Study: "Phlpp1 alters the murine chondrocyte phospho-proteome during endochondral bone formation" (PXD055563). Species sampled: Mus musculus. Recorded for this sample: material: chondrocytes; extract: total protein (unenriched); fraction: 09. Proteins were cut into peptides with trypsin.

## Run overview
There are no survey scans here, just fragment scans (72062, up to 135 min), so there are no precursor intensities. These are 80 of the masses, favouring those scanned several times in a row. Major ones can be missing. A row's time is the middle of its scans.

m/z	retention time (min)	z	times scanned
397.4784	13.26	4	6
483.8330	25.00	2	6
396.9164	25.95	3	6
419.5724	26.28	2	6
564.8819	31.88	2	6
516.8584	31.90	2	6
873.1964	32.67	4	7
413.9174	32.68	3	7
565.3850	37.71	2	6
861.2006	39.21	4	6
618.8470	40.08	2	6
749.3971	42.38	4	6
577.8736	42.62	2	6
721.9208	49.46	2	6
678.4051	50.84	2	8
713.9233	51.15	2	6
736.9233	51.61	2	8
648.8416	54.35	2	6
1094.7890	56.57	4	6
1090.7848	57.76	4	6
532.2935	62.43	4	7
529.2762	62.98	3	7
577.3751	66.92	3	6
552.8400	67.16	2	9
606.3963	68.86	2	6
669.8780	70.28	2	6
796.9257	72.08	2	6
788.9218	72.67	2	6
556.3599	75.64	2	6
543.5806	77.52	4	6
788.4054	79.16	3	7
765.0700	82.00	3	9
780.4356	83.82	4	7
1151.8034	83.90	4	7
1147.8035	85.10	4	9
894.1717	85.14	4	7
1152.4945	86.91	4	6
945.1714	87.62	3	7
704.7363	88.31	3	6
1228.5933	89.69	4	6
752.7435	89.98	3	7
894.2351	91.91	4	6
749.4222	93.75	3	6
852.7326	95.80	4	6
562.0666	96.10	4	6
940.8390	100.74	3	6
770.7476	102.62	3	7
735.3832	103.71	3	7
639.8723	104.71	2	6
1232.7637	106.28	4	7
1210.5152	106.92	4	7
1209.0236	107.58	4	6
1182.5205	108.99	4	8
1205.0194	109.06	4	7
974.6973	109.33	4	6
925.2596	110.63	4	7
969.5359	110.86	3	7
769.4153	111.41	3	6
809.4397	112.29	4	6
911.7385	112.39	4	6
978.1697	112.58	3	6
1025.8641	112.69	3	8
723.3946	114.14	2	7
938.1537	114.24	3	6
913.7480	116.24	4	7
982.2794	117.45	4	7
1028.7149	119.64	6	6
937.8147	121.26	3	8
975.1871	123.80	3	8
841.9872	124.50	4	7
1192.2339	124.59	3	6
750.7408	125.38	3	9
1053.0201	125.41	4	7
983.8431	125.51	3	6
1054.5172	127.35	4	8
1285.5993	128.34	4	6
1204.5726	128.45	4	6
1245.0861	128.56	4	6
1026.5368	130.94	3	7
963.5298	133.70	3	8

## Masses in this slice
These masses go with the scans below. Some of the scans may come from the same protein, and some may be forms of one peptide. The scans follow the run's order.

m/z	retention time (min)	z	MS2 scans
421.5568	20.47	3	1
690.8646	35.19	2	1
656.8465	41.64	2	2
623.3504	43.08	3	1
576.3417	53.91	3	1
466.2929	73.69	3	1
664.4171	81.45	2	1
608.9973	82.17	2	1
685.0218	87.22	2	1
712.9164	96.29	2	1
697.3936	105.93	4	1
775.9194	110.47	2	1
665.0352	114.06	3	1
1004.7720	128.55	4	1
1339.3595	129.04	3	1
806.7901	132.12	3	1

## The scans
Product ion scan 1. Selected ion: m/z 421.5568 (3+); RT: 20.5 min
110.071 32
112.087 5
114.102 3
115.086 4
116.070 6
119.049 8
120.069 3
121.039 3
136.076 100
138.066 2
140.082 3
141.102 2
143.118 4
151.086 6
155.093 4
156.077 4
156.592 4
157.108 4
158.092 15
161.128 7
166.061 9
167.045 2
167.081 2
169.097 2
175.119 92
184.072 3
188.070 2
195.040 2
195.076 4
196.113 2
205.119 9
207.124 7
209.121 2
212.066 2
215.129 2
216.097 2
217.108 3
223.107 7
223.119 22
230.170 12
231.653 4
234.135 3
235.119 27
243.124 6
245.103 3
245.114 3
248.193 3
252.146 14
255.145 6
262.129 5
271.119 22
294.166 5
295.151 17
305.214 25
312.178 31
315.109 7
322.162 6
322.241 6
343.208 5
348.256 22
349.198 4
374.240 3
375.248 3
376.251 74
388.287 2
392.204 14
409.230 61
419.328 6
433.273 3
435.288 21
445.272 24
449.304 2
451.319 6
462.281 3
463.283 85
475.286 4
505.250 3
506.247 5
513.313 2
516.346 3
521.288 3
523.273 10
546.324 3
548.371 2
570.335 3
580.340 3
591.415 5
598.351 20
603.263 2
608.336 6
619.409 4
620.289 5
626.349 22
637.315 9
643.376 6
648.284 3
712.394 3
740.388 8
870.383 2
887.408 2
Fragment ions:
  175.119 y1
  312.178 y2
  156.592 y2^2
  409.230 y3
  205.119 y3^2
  523.273 y4
  637.315 y5
  887.408 y7
  376.251 b1
  463.283 b2
  626.349 b3
  740.388 b4
  157.108 y1-H2O
  158.092 y1-NH3
  294.166 y2-H2O
  295.151 y2-NH3
  392.204 y3-NH3
  506.247 y4-NH3
  620.289 y5-NH3
  870.383 y7-NH3
  445.272 b2-H2O
  608.336 b3-H2O
  348.256 a1
  435.288 a2
  598.351 a3
  712.394 a4
  207.124 internal-PH-CO
  235.119 internal-PH
  110.071 immonium H
  112.087 immonium R-NH3
  136.076 immonium Y
  305.214 intact tag
Sequence: (tmtpro)-ASYNNPHR
Conf.: firm, 99%
Next best: none

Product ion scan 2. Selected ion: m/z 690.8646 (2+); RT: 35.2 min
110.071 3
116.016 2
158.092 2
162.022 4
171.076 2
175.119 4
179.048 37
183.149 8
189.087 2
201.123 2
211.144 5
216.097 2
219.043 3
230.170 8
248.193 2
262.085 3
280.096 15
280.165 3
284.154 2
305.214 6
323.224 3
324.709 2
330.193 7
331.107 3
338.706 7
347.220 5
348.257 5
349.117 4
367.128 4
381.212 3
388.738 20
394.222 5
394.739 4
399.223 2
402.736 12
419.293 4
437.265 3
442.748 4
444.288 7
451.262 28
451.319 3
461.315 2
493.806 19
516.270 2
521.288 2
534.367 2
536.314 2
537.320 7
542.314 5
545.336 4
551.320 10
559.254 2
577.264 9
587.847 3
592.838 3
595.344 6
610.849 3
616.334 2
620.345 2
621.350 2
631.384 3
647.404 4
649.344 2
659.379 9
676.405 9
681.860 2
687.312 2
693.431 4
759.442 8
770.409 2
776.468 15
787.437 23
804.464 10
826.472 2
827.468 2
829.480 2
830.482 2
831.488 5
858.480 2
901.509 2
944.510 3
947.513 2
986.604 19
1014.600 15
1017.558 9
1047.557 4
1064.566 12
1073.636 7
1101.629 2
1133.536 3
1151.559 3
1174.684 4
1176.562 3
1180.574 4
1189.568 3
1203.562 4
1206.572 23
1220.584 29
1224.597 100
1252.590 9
Fragment ions:
  179.048 y1
  280.096 y2
  367.128 y3
  577.264 y5
  461.315 b1
  676.405 b3
  804.464 b4
  402.736 b4^2
  901.509 b5
  451.262 b5^2
  1014.600 b6
  1101.629 b7
  551.320 b7^2
  262.085 y2-H2O
  349.117 y3-H2O
  559.254 y5-H2O
  687.312 y6-H2O
  545.336 b2-NH3
  659.379 b3-NH3
  787.437 b4-NH3
  394.222 b4-NH3^2
  442.748 b5-NH3^2
  542.314 b7-H2O^2
  592.838 b8-H2O^2
  534.367 a2
  776.468 a4
  986.604 a6
  1073.636 a7
  681.860 prec-H2O^2
  399.223 internal-PLST
  305.214 intact tag
Sequence: (tmtpro)-RTNQPLSTC(cam)
Conf.: firm, 99%
Next best: none

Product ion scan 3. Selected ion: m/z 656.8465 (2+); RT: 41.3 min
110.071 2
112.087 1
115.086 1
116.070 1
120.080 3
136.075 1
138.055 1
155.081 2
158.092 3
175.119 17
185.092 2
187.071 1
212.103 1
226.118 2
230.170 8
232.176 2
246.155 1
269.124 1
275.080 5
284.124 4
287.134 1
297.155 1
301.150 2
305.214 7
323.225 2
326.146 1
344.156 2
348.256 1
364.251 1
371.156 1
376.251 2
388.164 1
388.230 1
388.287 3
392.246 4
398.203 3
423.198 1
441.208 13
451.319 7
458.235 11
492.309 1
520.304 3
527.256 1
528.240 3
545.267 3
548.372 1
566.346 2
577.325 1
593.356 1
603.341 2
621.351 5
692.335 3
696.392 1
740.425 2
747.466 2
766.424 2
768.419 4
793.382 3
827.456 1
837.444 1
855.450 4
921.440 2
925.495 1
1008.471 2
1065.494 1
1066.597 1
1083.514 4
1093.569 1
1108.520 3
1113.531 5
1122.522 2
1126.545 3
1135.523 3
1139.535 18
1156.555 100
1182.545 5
Fragment ions:
  175.119 y1
  458.235 y4
  545.267 y5
  692.335 y6
  793.382 y7
  921.440 y8
  392.246 b1
  520.304 b2
  621.351 b3
  768.419 b4
  855.450 b5
  158.092 y1-NH3
  287.134 y2-NH3
  344.156 y3-NH3
  441.208 y4-NH3
  527.256 y5-H2O
  528.240 y5-NH3
  603.341 b3-H2O
  837.444 b5-H2O
  364.251 a1
  492.309 a2
  593.356 a3
  740.425 a4
  827.456 a5
  284.124 internal-PGE
  371.156 internal-SPGE
  112.087 immonium R-NH3
  120.080 immonium F
  305.214 intact tag
Sequence: (tmtpro)-SQTFSPGER
Conf.: firm, 99%
Next best: none

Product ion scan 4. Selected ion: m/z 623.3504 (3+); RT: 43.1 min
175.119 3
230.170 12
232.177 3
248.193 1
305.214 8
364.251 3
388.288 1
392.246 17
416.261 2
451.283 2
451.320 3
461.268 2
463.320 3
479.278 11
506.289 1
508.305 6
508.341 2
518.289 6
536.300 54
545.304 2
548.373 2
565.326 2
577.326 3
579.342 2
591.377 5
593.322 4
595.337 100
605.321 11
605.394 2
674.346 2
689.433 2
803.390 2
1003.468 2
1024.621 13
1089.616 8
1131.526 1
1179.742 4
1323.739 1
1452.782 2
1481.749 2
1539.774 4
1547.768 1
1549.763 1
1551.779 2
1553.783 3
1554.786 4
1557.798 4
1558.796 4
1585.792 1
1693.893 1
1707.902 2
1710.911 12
Fragment ions:
  175.119 y1
  416.261 y3
  545.304 y4
  674.346 y5
  803.390 y6
  1003.468 y8
  1131.526 y9
  1323.739 b6
  1452.782 b7
  305.214 intact tag
Sequence: (tmtpro)-K(tmtpro)QAEEEELQR
Conf.: good, 90%
Next best: none

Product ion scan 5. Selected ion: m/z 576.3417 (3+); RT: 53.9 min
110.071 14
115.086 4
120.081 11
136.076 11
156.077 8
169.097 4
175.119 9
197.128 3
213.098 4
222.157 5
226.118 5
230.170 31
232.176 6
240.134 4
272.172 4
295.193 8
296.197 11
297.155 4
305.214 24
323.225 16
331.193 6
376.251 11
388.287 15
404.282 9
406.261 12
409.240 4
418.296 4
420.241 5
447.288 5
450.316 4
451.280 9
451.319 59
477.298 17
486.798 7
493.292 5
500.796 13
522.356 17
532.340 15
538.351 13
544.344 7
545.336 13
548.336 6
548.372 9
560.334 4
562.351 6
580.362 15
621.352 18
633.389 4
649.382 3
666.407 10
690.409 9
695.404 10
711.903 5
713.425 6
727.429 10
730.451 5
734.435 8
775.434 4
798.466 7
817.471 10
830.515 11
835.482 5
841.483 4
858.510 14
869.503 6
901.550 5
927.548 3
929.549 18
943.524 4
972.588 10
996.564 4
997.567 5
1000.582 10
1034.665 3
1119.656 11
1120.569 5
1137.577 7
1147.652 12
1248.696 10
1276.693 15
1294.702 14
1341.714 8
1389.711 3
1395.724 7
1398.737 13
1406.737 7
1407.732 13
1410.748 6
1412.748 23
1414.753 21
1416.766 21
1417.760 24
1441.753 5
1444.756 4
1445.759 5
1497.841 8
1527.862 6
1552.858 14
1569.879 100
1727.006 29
Fragment ions:
  451.319 y1
  580.362 y2
  727.429 y3
  798.466 y4
  869.503 y5
  997.567 y6
  730.451 b4
  858.510 b5
  929.549 b6
  1000.582 b7
  500.796 b7^2
  1147.652 b8
  1276.693 b9
  562.351 y2-H2O
  1248.696 y9-H2O
  545.336 b2-NH3
  713.425 b4-NH3
  841.483 b5-NH3
  830.515 a5
  901.550 a6
  972.588 a7
  1119.656 a8
  1727.006 prec
  297.155 internal-PAQ
  120.081 immonium F
  305.214 intact tag
Sequence: (tmtpro)-RTPAQAAFEK(tmtpro)
Conf.: firm, 98%
Next best: none

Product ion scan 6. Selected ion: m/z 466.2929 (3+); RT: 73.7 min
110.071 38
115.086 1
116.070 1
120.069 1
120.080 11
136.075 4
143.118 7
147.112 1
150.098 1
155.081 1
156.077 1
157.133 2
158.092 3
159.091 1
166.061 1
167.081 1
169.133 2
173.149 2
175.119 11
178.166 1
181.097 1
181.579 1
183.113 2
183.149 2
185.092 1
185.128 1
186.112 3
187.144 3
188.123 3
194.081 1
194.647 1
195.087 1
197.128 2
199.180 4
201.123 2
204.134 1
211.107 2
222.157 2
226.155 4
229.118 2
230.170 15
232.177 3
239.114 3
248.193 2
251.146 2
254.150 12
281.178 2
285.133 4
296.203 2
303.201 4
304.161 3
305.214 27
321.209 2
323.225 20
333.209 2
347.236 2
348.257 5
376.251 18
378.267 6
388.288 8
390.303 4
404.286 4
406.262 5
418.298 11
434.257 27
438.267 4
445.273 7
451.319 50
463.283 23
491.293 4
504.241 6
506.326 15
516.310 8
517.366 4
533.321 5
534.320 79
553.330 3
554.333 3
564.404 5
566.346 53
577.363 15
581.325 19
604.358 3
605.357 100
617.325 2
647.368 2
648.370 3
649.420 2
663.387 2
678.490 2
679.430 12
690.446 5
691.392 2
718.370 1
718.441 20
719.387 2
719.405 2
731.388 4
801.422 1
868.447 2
Fragment ions:
  451.319 y1
  566.346 y2
  679.430 y3
  376.251 b1
  463.283 b2
  534.320 b3
  605.357 b4
  718.441 b5
  445.273 b2-H2O
  516.310 b3-H2O
  348.257 a1
  506.326 a3
  577.363 a4
  690.446 a5
  157.133 internal-AL-CO
  185.128 internal-AL
  201.123 internal-LD-CO
  229.118 internal-LD
  305.214 intact tag
Sequence: (tmtpro)-ASAALLDK(tmtpro)
Conf.: firm, 99%
Next best: none

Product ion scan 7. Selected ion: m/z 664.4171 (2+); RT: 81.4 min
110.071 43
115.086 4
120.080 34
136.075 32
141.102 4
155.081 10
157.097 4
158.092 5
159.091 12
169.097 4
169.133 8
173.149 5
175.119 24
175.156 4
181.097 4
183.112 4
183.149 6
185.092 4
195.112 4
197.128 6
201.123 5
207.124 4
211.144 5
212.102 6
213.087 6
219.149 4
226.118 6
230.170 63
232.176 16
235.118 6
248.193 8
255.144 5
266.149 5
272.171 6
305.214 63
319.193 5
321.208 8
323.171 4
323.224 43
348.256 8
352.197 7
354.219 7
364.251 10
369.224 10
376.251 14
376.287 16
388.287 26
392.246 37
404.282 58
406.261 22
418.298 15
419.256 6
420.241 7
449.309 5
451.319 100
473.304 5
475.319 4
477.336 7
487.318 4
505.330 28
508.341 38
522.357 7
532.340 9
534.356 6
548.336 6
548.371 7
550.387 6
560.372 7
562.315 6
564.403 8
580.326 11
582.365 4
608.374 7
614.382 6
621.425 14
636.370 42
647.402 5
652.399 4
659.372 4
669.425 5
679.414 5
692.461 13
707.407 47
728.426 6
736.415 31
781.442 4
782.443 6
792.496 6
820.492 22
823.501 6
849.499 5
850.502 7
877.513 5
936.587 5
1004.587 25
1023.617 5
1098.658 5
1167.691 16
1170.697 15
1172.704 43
Fragment ions:
  451.319 y1
  508.341 y2
  621.425 y3
  692.461 y4
  823.501 y5
  936.587 y6
  392.246 b1
  505.330 b2
  636.370 b3
  707.407 b4
  820.492 b5
  877.513 b6
  487.318 b2-H2O
  364.251 a1
  477.336 a2
  608.374 a3
  679.414 a4
  792.496 a5
  305.214 intact tag
Sequence: (tmtpro)-SLMAIGK(tmtpro)
Conf.: firm, 99%
Next best: none

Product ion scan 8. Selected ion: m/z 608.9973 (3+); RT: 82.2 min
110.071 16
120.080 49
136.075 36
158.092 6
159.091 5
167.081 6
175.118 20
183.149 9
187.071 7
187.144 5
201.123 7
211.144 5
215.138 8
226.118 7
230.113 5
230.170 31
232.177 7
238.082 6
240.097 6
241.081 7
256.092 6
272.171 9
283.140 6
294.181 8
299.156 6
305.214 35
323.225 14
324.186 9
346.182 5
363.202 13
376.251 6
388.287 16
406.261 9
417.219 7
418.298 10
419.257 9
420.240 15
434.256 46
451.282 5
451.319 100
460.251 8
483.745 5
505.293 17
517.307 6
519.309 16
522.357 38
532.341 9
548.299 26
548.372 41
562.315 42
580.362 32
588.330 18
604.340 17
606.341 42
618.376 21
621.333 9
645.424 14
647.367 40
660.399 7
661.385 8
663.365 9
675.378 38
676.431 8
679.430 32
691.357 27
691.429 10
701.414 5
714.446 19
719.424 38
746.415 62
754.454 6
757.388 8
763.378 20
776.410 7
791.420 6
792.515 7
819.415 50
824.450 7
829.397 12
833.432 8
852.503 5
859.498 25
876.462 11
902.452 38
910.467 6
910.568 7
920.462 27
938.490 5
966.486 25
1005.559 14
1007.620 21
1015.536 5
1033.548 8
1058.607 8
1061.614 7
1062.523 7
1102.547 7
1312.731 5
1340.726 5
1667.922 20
Fragment ions:
  175.118 y1
  517.307 y4
  604.340 y5
  675.378 y6
  746.415 y7
  859.498 y8
  434.256 b1
  562.315 b2
  691.357 b3
  819.415 b4
  966.486 b5
  158.092 y1-NH3
  406.261 a1
  663.365 a3
  791.420 a4
  938.490 a5
  230.113 internal-AAS
  460.251 internal-QFLA
  120.080 immonium F
  305.214 intact tag
Sequence: (tmtpro)-EQEQFLAASLQTR
Conf.: firm, 99%
Next best: none

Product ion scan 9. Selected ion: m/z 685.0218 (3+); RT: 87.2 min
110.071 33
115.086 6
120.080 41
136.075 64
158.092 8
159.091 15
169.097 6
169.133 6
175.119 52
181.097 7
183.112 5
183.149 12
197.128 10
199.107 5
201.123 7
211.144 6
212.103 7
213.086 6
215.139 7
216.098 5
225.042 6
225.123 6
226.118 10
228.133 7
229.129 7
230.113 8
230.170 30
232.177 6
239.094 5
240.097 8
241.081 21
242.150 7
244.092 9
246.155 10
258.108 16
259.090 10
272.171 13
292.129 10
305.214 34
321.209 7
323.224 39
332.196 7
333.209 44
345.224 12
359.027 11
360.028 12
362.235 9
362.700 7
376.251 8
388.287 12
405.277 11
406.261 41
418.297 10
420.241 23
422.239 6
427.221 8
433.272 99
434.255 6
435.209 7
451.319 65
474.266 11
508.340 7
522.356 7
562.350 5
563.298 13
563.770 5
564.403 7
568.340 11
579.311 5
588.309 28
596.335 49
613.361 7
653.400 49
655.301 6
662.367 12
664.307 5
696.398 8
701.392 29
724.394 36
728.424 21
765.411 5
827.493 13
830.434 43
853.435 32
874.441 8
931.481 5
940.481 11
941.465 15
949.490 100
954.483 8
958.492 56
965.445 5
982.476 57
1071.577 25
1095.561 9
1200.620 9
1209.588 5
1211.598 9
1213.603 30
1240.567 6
Fragment ions:
  175.119 y1
  246.155 y2
  345.224 y3
  474.266 y4
  588.309 y5
  701.392 y6
  830.434 y7
  958.492 y8
  1071.577 y9
  1200.620 y10
  433.272 b1
  596.335 b2
  724.394 b3
  853.435 b4
  982.476 b5
  1095.561 b6
  158.092 y1-NH3
  229.129 y2-NH3
  940.481 y8-H2O
  941.465 y8-NH3
  579.311 b2-NH3
  965.445 b5-NH3
  405.277 a1
  568.340 a2
  696.398 a3
  954.483 a5
  216.098 internal-NE-CO
  228.133 internal-LN
  230.113 internal-QE-CO
  240.097 internal-QE-H2O
  241.081 internal-EE-H2O
  242.150 internal-IQ
  244.092 internal-NE
  258.108 internal-QE
  259.090 internal-EE
  292.129 internal-YQ
  136.075 immonium Y
  305.214 intact tag
Sequence: (tmtpro)-QYQEEIQELNEVAR
Conf.: firm, 99%
Next best: none

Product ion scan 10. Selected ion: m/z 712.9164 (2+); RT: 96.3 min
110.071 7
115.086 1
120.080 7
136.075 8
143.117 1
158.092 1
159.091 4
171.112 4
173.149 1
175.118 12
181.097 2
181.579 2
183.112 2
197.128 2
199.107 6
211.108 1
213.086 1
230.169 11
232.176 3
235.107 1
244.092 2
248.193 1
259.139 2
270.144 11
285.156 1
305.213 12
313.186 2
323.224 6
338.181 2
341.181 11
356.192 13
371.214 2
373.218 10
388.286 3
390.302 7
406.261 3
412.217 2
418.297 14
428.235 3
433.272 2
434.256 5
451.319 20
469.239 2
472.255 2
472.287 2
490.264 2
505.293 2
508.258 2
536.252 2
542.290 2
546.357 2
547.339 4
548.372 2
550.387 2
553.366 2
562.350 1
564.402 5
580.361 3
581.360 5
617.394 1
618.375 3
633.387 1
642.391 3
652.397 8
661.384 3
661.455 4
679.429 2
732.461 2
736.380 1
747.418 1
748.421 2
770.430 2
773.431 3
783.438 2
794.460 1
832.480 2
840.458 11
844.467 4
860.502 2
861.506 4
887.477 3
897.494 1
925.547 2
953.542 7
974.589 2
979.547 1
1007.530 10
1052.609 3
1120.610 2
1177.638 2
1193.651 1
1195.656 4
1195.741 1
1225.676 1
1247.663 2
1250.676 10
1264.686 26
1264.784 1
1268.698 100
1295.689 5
Fragment ions:
  175.118 y1
  373.218 y3
  472.287 y4
  642.391 y6
  773.431 y7
  844.467 y8
  1007.530 y9
  418.297 b1
  581.360 b2
  652.397 b3
  783.438 b4
  840.458 b5
  953.542 b6
  1052.609 b7
  158.092 y1-NH3
  259.139 y2-NH3
  356.192 y3-NH3
  313.186 y6-NH3^2
  390.302 a1
  553.366 a2
  925.547 a6
  136.075 immonium Y
  305.213 intact tag
Sequence: (tmtpro)-LYAMGLVPTR
Conf.: firm, 99%
Next best: none

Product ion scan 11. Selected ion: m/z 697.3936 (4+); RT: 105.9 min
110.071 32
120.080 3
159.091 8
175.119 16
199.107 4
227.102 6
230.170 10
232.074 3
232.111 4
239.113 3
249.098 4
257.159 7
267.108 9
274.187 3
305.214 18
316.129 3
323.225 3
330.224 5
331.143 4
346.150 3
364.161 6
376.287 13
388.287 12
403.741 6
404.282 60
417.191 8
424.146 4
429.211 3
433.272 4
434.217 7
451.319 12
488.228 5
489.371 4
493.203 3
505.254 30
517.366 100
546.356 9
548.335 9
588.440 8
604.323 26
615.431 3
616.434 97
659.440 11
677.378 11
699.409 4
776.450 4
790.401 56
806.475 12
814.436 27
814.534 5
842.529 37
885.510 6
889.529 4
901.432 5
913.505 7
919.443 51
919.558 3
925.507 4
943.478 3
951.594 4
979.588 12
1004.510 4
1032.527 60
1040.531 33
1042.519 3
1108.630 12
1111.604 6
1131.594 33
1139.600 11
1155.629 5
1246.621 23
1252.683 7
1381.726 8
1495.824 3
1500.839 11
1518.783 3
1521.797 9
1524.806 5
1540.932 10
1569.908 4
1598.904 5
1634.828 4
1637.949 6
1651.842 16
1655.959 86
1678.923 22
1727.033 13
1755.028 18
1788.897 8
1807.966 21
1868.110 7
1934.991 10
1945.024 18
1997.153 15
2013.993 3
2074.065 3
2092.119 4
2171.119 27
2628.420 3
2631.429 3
Fragment ions:
  175.119 y1
  274.187 y2
  434.217 y3
  505.254 y4
  604.323 y5
  790.401 y6
  919.443 y7
  1032.527 y8
  1131.594 y9
  1246.621 y10
  1678.923 y11
  1807.966 y12
  1945.024 y13
  2074.065 y14
  2171.119 y15
  404.282 b1
  517.366 b2
  616.434 b3
  842.529 b5
  979.588 b6
  1108.630 b7
  1540.932 b8
  1655.959 b9
  1755.028 b10
  1868.110 b11
  1997.153 b12
  257.159 y2-NH3
  417.191 y3-NH3
  488.228 y4-NH3
  901.432 y7-H2O
  1637.949 b9-H2O
  376.287 a1
  489.371 a2
  588.440 a3
  814.534 a5
  951.594 a6
  1727.033 a10
  199.107 internal-PE-CO
  227.102 internal-PE
  232.074 internal-AC(cam)
  239.113 internal-EH-CO
  249.098 internal-EH-H2O
  267.108 internal-EH
  316.129 internal-EW
  331.143 internal-VAC(cam)
  346.150 internal-PEH-H2O
  364.161 internal-PEH
  429.211 internal-LEW
  493.203 internal-PEHE
  548.335 internal-K(tmtpro)D
  677.378 internal-EK(tmtpro)D
  699.409 internal-HEK(tmtpro)
  776.450 internal-EK(tmtpro)DV
  814.436 internal-HEK(tmtpro)D
  925.507 internal-PEHEK(tmtpro)
  1040.531 internal-PEHEK(tmtpro)D
  110.071 immonium H
  159.091 immonium W
  305.214 intact tag
Sequence: (tmtpro)-VLVPEHEK(tmtpro)DVLEWVAC(cam)VR
Conf.: firm, 99%
Next best: none

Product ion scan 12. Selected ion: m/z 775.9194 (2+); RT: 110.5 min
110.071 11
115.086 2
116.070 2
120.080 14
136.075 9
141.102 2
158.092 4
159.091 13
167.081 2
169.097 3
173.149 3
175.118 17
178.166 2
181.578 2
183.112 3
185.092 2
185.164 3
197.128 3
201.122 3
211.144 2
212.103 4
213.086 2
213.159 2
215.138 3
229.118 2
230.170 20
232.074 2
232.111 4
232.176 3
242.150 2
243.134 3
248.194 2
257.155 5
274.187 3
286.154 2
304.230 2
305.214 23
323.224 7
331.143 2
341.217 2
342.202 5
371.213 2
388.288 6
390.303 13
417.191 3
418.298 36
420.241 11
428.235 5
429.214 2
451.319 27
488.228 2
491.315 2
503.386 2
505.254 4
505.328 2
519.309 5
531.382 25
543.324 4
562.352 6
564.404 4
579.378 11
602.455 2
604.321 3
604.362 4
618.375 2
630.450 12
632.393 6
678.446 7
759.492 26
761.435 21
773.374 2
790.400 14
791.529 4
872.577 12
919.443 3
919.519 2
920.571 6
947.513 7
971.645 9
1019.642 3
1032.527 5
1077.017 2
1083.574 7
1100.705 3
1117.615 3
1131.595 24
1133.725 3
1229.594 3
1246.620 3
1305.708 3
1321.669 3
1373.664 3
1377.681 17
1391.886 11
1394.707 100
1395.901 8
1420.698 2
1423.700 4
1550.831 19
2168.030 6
Against scan 11, the neutral mass is about 1235.72 Da lighter. Recurring here: scan 11's y1, y2, y4, y5, y6, y7, y8 and y9. Shifted by that mass: scan 11's b9 to 420.241 (b1 here), b10 to 519.309 (b2 here), b11 to 632.393 (b3 here), b12 to 761.435 (b4 here).
Fragment ions:
  175.118 y1
  274.187 y2
  505.254 y4
  604.321 y5
  790.400 y6
  919.443 y7
  1032.527 y8
  1131.595 y9
  420.241 b1
  519.309 b2
  632.393 b3
  761.435 b4
  947.513 b5
  1117.615 b7
  158.092 y1-NH3
  417.191 y3-NH3
  488.228 y4-NH3
  773.374 y6-NH3
  491.315 a2
  919.519 a5
  1550.831 prec
  331.143 internal-VAC(cam)
  342.202 internal-VLE
  429.214 internal-LEW
  159.091 immonium W
  305.214 intact tag
Sequence: (tmtpro)-DVLEWVAC(cam)VR
Conf.: firm, 99%
Next best: none

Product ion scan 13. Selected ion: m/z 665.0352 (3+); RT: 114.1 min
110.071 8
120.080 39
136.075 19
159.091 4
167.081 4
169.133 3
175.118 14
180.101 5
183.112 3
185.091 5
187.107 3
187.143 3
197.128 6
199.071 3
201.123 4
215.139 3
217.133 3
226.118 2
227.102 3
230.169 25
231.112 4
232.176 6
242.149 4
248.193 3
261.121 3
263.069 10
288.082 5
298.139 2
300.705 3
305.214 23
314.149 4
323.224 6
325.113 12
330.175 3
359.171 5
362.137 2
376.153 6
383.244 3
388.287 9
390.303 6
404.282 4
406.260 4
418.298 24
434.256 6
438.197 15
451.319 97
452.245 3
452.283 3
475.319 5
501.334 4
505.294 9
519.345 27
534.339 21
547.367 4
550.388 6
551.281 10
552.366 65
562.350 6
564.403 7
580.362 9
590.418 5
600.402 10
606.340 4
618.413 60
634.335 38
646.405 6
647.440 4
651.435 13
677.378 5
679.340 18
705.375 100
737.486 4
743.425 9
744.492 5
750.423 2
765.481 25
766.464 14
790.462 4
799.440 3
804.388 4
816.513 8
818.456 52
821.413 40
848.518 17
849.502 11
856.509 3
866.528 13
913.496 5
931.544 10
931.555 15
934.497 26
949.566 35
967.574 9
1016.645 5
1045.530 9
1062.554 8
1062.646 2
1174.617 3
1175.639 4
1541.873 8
Fragment ions:
  175.118 y1
  534.339 y4
  821.413 y7
  934.497 y8
  1062.554 y9
  1175.639 y10
  434.256 b1
  505.294 b2
  634.335 b3
  705.375 b4
  818.456 b5
  931.544 b6
  804.388 y7-NH3
  1045.530 y9-NH3
  406.260 a1
  606.340 a3
  677.378 a4
  790.462 a5
  288.082 internal-N(deam)GD
  120.080 immonium F
  305.214 intact tag
Sequence: (tmtpro)-EAEALLQLN(deam)GDFLVR
Conf.: good, 95%
Next best: none

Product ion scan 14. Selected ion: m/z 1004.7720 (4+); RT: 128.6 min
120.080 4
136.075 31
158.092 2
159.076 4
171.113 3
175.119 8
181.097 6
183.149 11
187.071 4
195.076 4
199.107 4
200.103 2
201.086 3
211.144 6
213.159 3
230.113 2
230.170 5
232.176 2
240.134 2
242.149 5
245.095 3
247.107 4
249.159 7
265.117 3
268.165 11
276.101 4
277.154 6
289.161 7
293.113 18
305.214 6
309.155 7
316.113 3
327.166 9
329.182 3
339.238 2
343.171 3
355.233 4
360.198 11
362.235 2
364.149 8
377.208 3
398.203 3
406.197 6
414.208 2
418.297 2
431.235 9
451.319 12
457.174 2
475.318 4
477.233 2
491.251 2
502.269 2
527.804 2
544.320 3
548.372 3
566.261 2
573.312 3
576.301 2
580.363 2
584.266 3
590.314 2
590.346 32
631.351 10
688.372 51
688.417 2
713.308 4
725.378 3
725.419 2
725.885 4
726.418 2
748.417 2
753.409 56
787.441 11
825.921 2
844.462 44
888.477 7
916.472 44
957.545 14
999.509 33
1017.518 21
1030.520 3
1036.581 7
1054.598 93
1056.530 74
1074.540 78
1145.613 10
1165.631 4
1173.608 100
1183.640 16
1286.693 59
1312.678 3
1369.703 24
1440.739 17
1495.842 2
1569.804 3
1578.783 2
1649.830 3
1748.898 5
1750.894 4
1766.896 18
Fragment ions:
  175.119 y1
  289.161 y3
  360.198 y4
  431.235 y5
  544.320 y6
  631.351 y7
  688.372 y8
  787.441 y9
  844.462 y10
  957.545 y11
  1054.598 y12
  527.804 y12^2
  1183.640 y13
  1312.678 y14
  1369.703 y15
  1440.739 y16
  1766.896 y19
  362.235 b1
  475.318 b2
  590.346 b3
  753.409 b4
  916.472 b5
  1017.518 b6
  1074.540 b7
  1173.608 b8
  1286.693 b9
  1578.783 b11
  1649.830 b12
  1748.898 b13
  158.092 y1-NH3
  343.171 y4-NH3
  414.208 y5-NH3
  1036.581 y12-H2O
  1165.631 y13-H2O
  999.509 b6-H2O
  1056.530 b7-H2O
  888.477 a5
  1145.613 a8
  159.076 internal-TG
  171.113 internal-AV
  181.097 internal-PT-H2O
  183.149 internal-PL-CO
  187.071 internal-GE
  199.107 internal-PT
  200.103 internal-QA
  201.086 internal-EA
  211.144 internal-PL
  213.159 internal-VI
  230.113 internal-TQ
  242.149 internal-LQ
  245.095 internal-M(ox)P
  247.107 internal-YT-H2O
  249.159 internal-IY-CO
  265.117 internal-YT
  268.165 internal-PLG
  276.101 internal-QM(ox)
  277.154 internal-IY
  293.113 internal-YE
  309.155 internal-PTQ-H2O
  316.113 internal-GEE
  327.166 internal-PTQ
  329.182 internal-GSIA
  355.233 internal-LLQ
  364.149 internal-YEA
  398.203 internal-PTQA
  406.197 internal-IYE
  477.233 internal-IYEA
  502.269 internal-LLQM(ox)
  584.266 internal-PTQAGE
  136.075 immonium Y
  305.214 intact tag
Sequence: (tmtpro)-GLDYYTGVIYEAVLLQM(ox)PTQAGEEPLGVGSIAAGGR
Conf.: firm, 99%
Next best: none

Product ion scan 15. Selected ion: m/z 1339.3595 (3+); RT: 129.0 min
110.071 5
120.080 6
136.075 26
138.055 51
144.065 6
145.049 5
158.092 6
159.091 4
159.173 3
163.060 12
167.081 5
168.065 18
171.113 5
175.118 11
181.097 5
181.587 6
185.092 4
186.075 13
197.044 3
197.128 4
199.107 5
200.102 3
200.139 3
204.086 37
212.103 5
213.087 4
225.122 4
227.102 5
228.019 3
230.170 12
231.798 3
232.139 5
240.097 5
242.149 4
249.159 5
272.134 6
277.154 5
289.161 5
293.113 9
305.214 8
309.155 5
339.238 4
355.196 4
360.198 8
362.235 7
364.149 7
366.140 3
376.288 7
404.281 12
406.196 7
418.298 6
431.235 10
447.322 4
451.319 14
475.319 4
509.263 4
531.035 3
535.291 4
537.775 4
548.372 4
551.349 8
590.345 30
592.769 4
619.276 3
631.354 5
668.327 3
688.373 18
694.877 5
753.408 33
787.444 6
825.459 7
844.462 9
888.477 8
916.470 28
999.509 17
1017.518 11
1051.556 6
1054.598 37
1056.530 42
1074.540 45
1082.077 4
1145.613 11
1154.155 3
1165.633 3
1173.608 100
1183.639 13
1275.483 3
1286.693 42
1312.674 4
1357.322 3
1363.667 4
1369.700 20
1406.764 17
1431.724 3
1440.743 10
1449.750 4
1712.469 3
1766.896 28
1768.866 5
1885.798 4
Same neutral mass as scan 14, in a different charge state and at about the same time. Shared peaks include scan 14's y9, y10, y12, y13, y14, y15, y16 and y19.
Fragment ions:
  175.118 y1
  232.139 y2
  289.161 y3
  360.198 y4
  431.235 y5
  631.354 y7
  688.373 y8
  787.444 y9
  844.462 y10
  1054.598 y12
  1183.639 y13
  1312.674 y14
  1369.700 y15
  1440.743 y16
  1766.896 y19
  362.235 b1
  475.319 b2
  590.345 b3
  753.408 b4
  916.470 b5
  1017.518 b6
  1074.540 b7
  1173.608 b8
  1286.693 b9
  1449.750 b10
  158.092 y1-NH3
  272.134 y3-NH3
  1165.633 y13-H2O
  999.509 b6-H2O
  1056.530 b7-H2O
  447.322 a2
  888.477 a5
  1145.613 a8
  171.113 internal-AV
  181.097 internal-PT-H2O
  199.107 internal-PT
  200.102 internal-QA
  227.102 internal-EP
  242.149 internal-LQ
  249.159 internal-IY-CO
  277.154 internal-IY
  293.113 internal-YE
  364.149 internal-YEA
  406.196 internal-IYE
  136.075 immonium Y
  305.214 intact tag
Sequence: (tmtpro)-GLDYYTGVIYEAVLLQM(ox)PTQAGEEPLGVGSIAAGGR
Conf.: firm, 99%
Next best: none

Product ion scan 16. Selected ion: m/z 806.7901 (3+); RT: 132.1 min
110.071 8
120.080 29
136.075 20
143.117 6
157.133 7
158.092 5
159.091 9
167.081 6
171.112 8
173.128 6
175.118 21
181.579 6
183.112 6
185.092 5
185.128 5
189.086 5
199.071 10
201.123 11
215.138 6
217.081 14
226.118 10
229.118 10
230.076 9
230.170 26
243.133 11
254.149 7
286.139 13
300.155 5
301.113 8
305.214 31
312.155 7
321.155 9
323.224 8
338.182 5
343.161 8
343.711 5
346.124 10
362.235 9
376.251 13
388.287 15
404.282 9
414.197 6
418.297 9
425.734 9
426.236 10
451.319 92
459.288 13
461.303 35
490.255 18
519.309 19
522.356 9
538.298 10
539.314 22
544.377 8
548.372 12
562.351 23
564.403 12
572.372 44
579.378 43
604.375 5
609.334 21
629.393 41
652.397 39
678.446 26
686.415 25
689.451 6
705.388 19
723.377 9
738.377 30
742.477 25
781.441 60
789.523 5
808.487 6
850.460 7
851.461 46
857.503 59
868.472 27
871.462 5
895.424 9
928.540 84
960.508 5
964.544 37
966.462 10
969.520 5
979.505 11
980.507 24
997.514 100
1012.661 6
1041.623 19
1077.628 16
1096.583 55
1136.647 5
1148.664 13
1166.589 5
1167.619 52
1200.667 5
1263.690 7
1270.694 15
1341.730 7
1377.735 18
Fragment ions: none
Sequence: no peptide assigned
A peptide near this m/z would explain some peaks: (tmtpro)-AYLESEVAISEELVQK(tmtpro)/3 at m/z 806.12, with y1 451.319, b2 539.314, y2 579.378, b3 652.397, y3 678.446, b4 781.441, b5 868.472, b6 997.514, b7 1096.583, y7 1136.647, b8 1167.619

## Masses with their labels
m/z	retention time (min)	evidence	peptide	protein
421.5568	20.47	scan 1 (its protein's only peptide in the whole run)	(tmtpro)-ASYNNPHR	Rad23a (rests on one peptide)
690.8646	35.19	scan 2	(tmtpro)-RTNQPLSTC(cam)	Hars1
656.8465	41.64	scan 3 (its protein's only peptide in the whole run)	(tmtpro)-SQTFSPGER	Wwc2 (rests on one peptide)
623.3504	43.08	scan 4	(tmtpro)-K(tmtpro)QAEEEELQR	Rbsn
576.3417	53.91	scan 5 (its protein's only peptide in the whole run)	(tmtpro)-RTPAQAAFEK(tmtpro)	Fam32a (rests on one peptide)
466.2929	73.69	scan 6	(tmtpro)-ASAALLDK(tmtpro)	Imp3
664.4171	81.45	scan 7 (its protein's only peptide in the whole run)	(tmtpro)-SLMAIGK(tmtpro)	Pi4kb (rests on one peptide)
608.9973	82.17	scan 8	(tmtpro)-EQEQFLAASLQTR	Rbsn
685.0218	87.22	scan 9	(tmtpro)-QYQEEIQELNEVAR	Fgfr1op2
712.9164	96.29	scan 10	(tmtpro)-LYAMGLVPTR	Imp3
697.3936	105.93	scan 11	(tmtpro)-VLVPEHEK(tmtpro)DVLEWVAC(cam)VR	Prep
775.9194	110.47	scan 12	(tmtpro)-DVLEWVAC(cam)VR	Prep
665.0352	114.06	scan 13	(tmtpro)-EAEALLQLN(deam)GDFLVR	Shc1
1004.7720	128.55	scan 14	(tmtpro)-GLDYYTGVIYEAVLLQM(ox)PTQAGEEPLGVGSIAAGGR	Hars1
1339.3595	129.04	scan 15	(tmtpro)-GLDYYTGVIYEAVLLQM(ox)PTQAGEEPLGVGSIAAGGR	Hars1
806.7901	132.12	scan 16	not assigned	-

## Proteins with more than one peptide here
- Scans 2, 14 and 15: 2 peptides of Histidine--tRNA ligase, cytoplasmic (Hars1, Q61035). These scans cover residues 327-362 and 501-509 of its 509 residues.
- Scans 4 and 8: 2 peptides of Rabenosyn-5 (Rbsn, Q80Y56). These scans cover residues 509-518 and 532-544 of its 783 residues.
- Scans 6 and 10: 2 peptides of U3 small nucleolar ribonucleoprotein protein IMP3 (Imp3, Q921Y2). These scans cover residues 75-92 of its 184 residues.
- Scans 11 and 12: 2 peptides of Prolyl endopeptidase (Prep, Q9QUR6). These scans cover residues 328-345 of its 710 residues.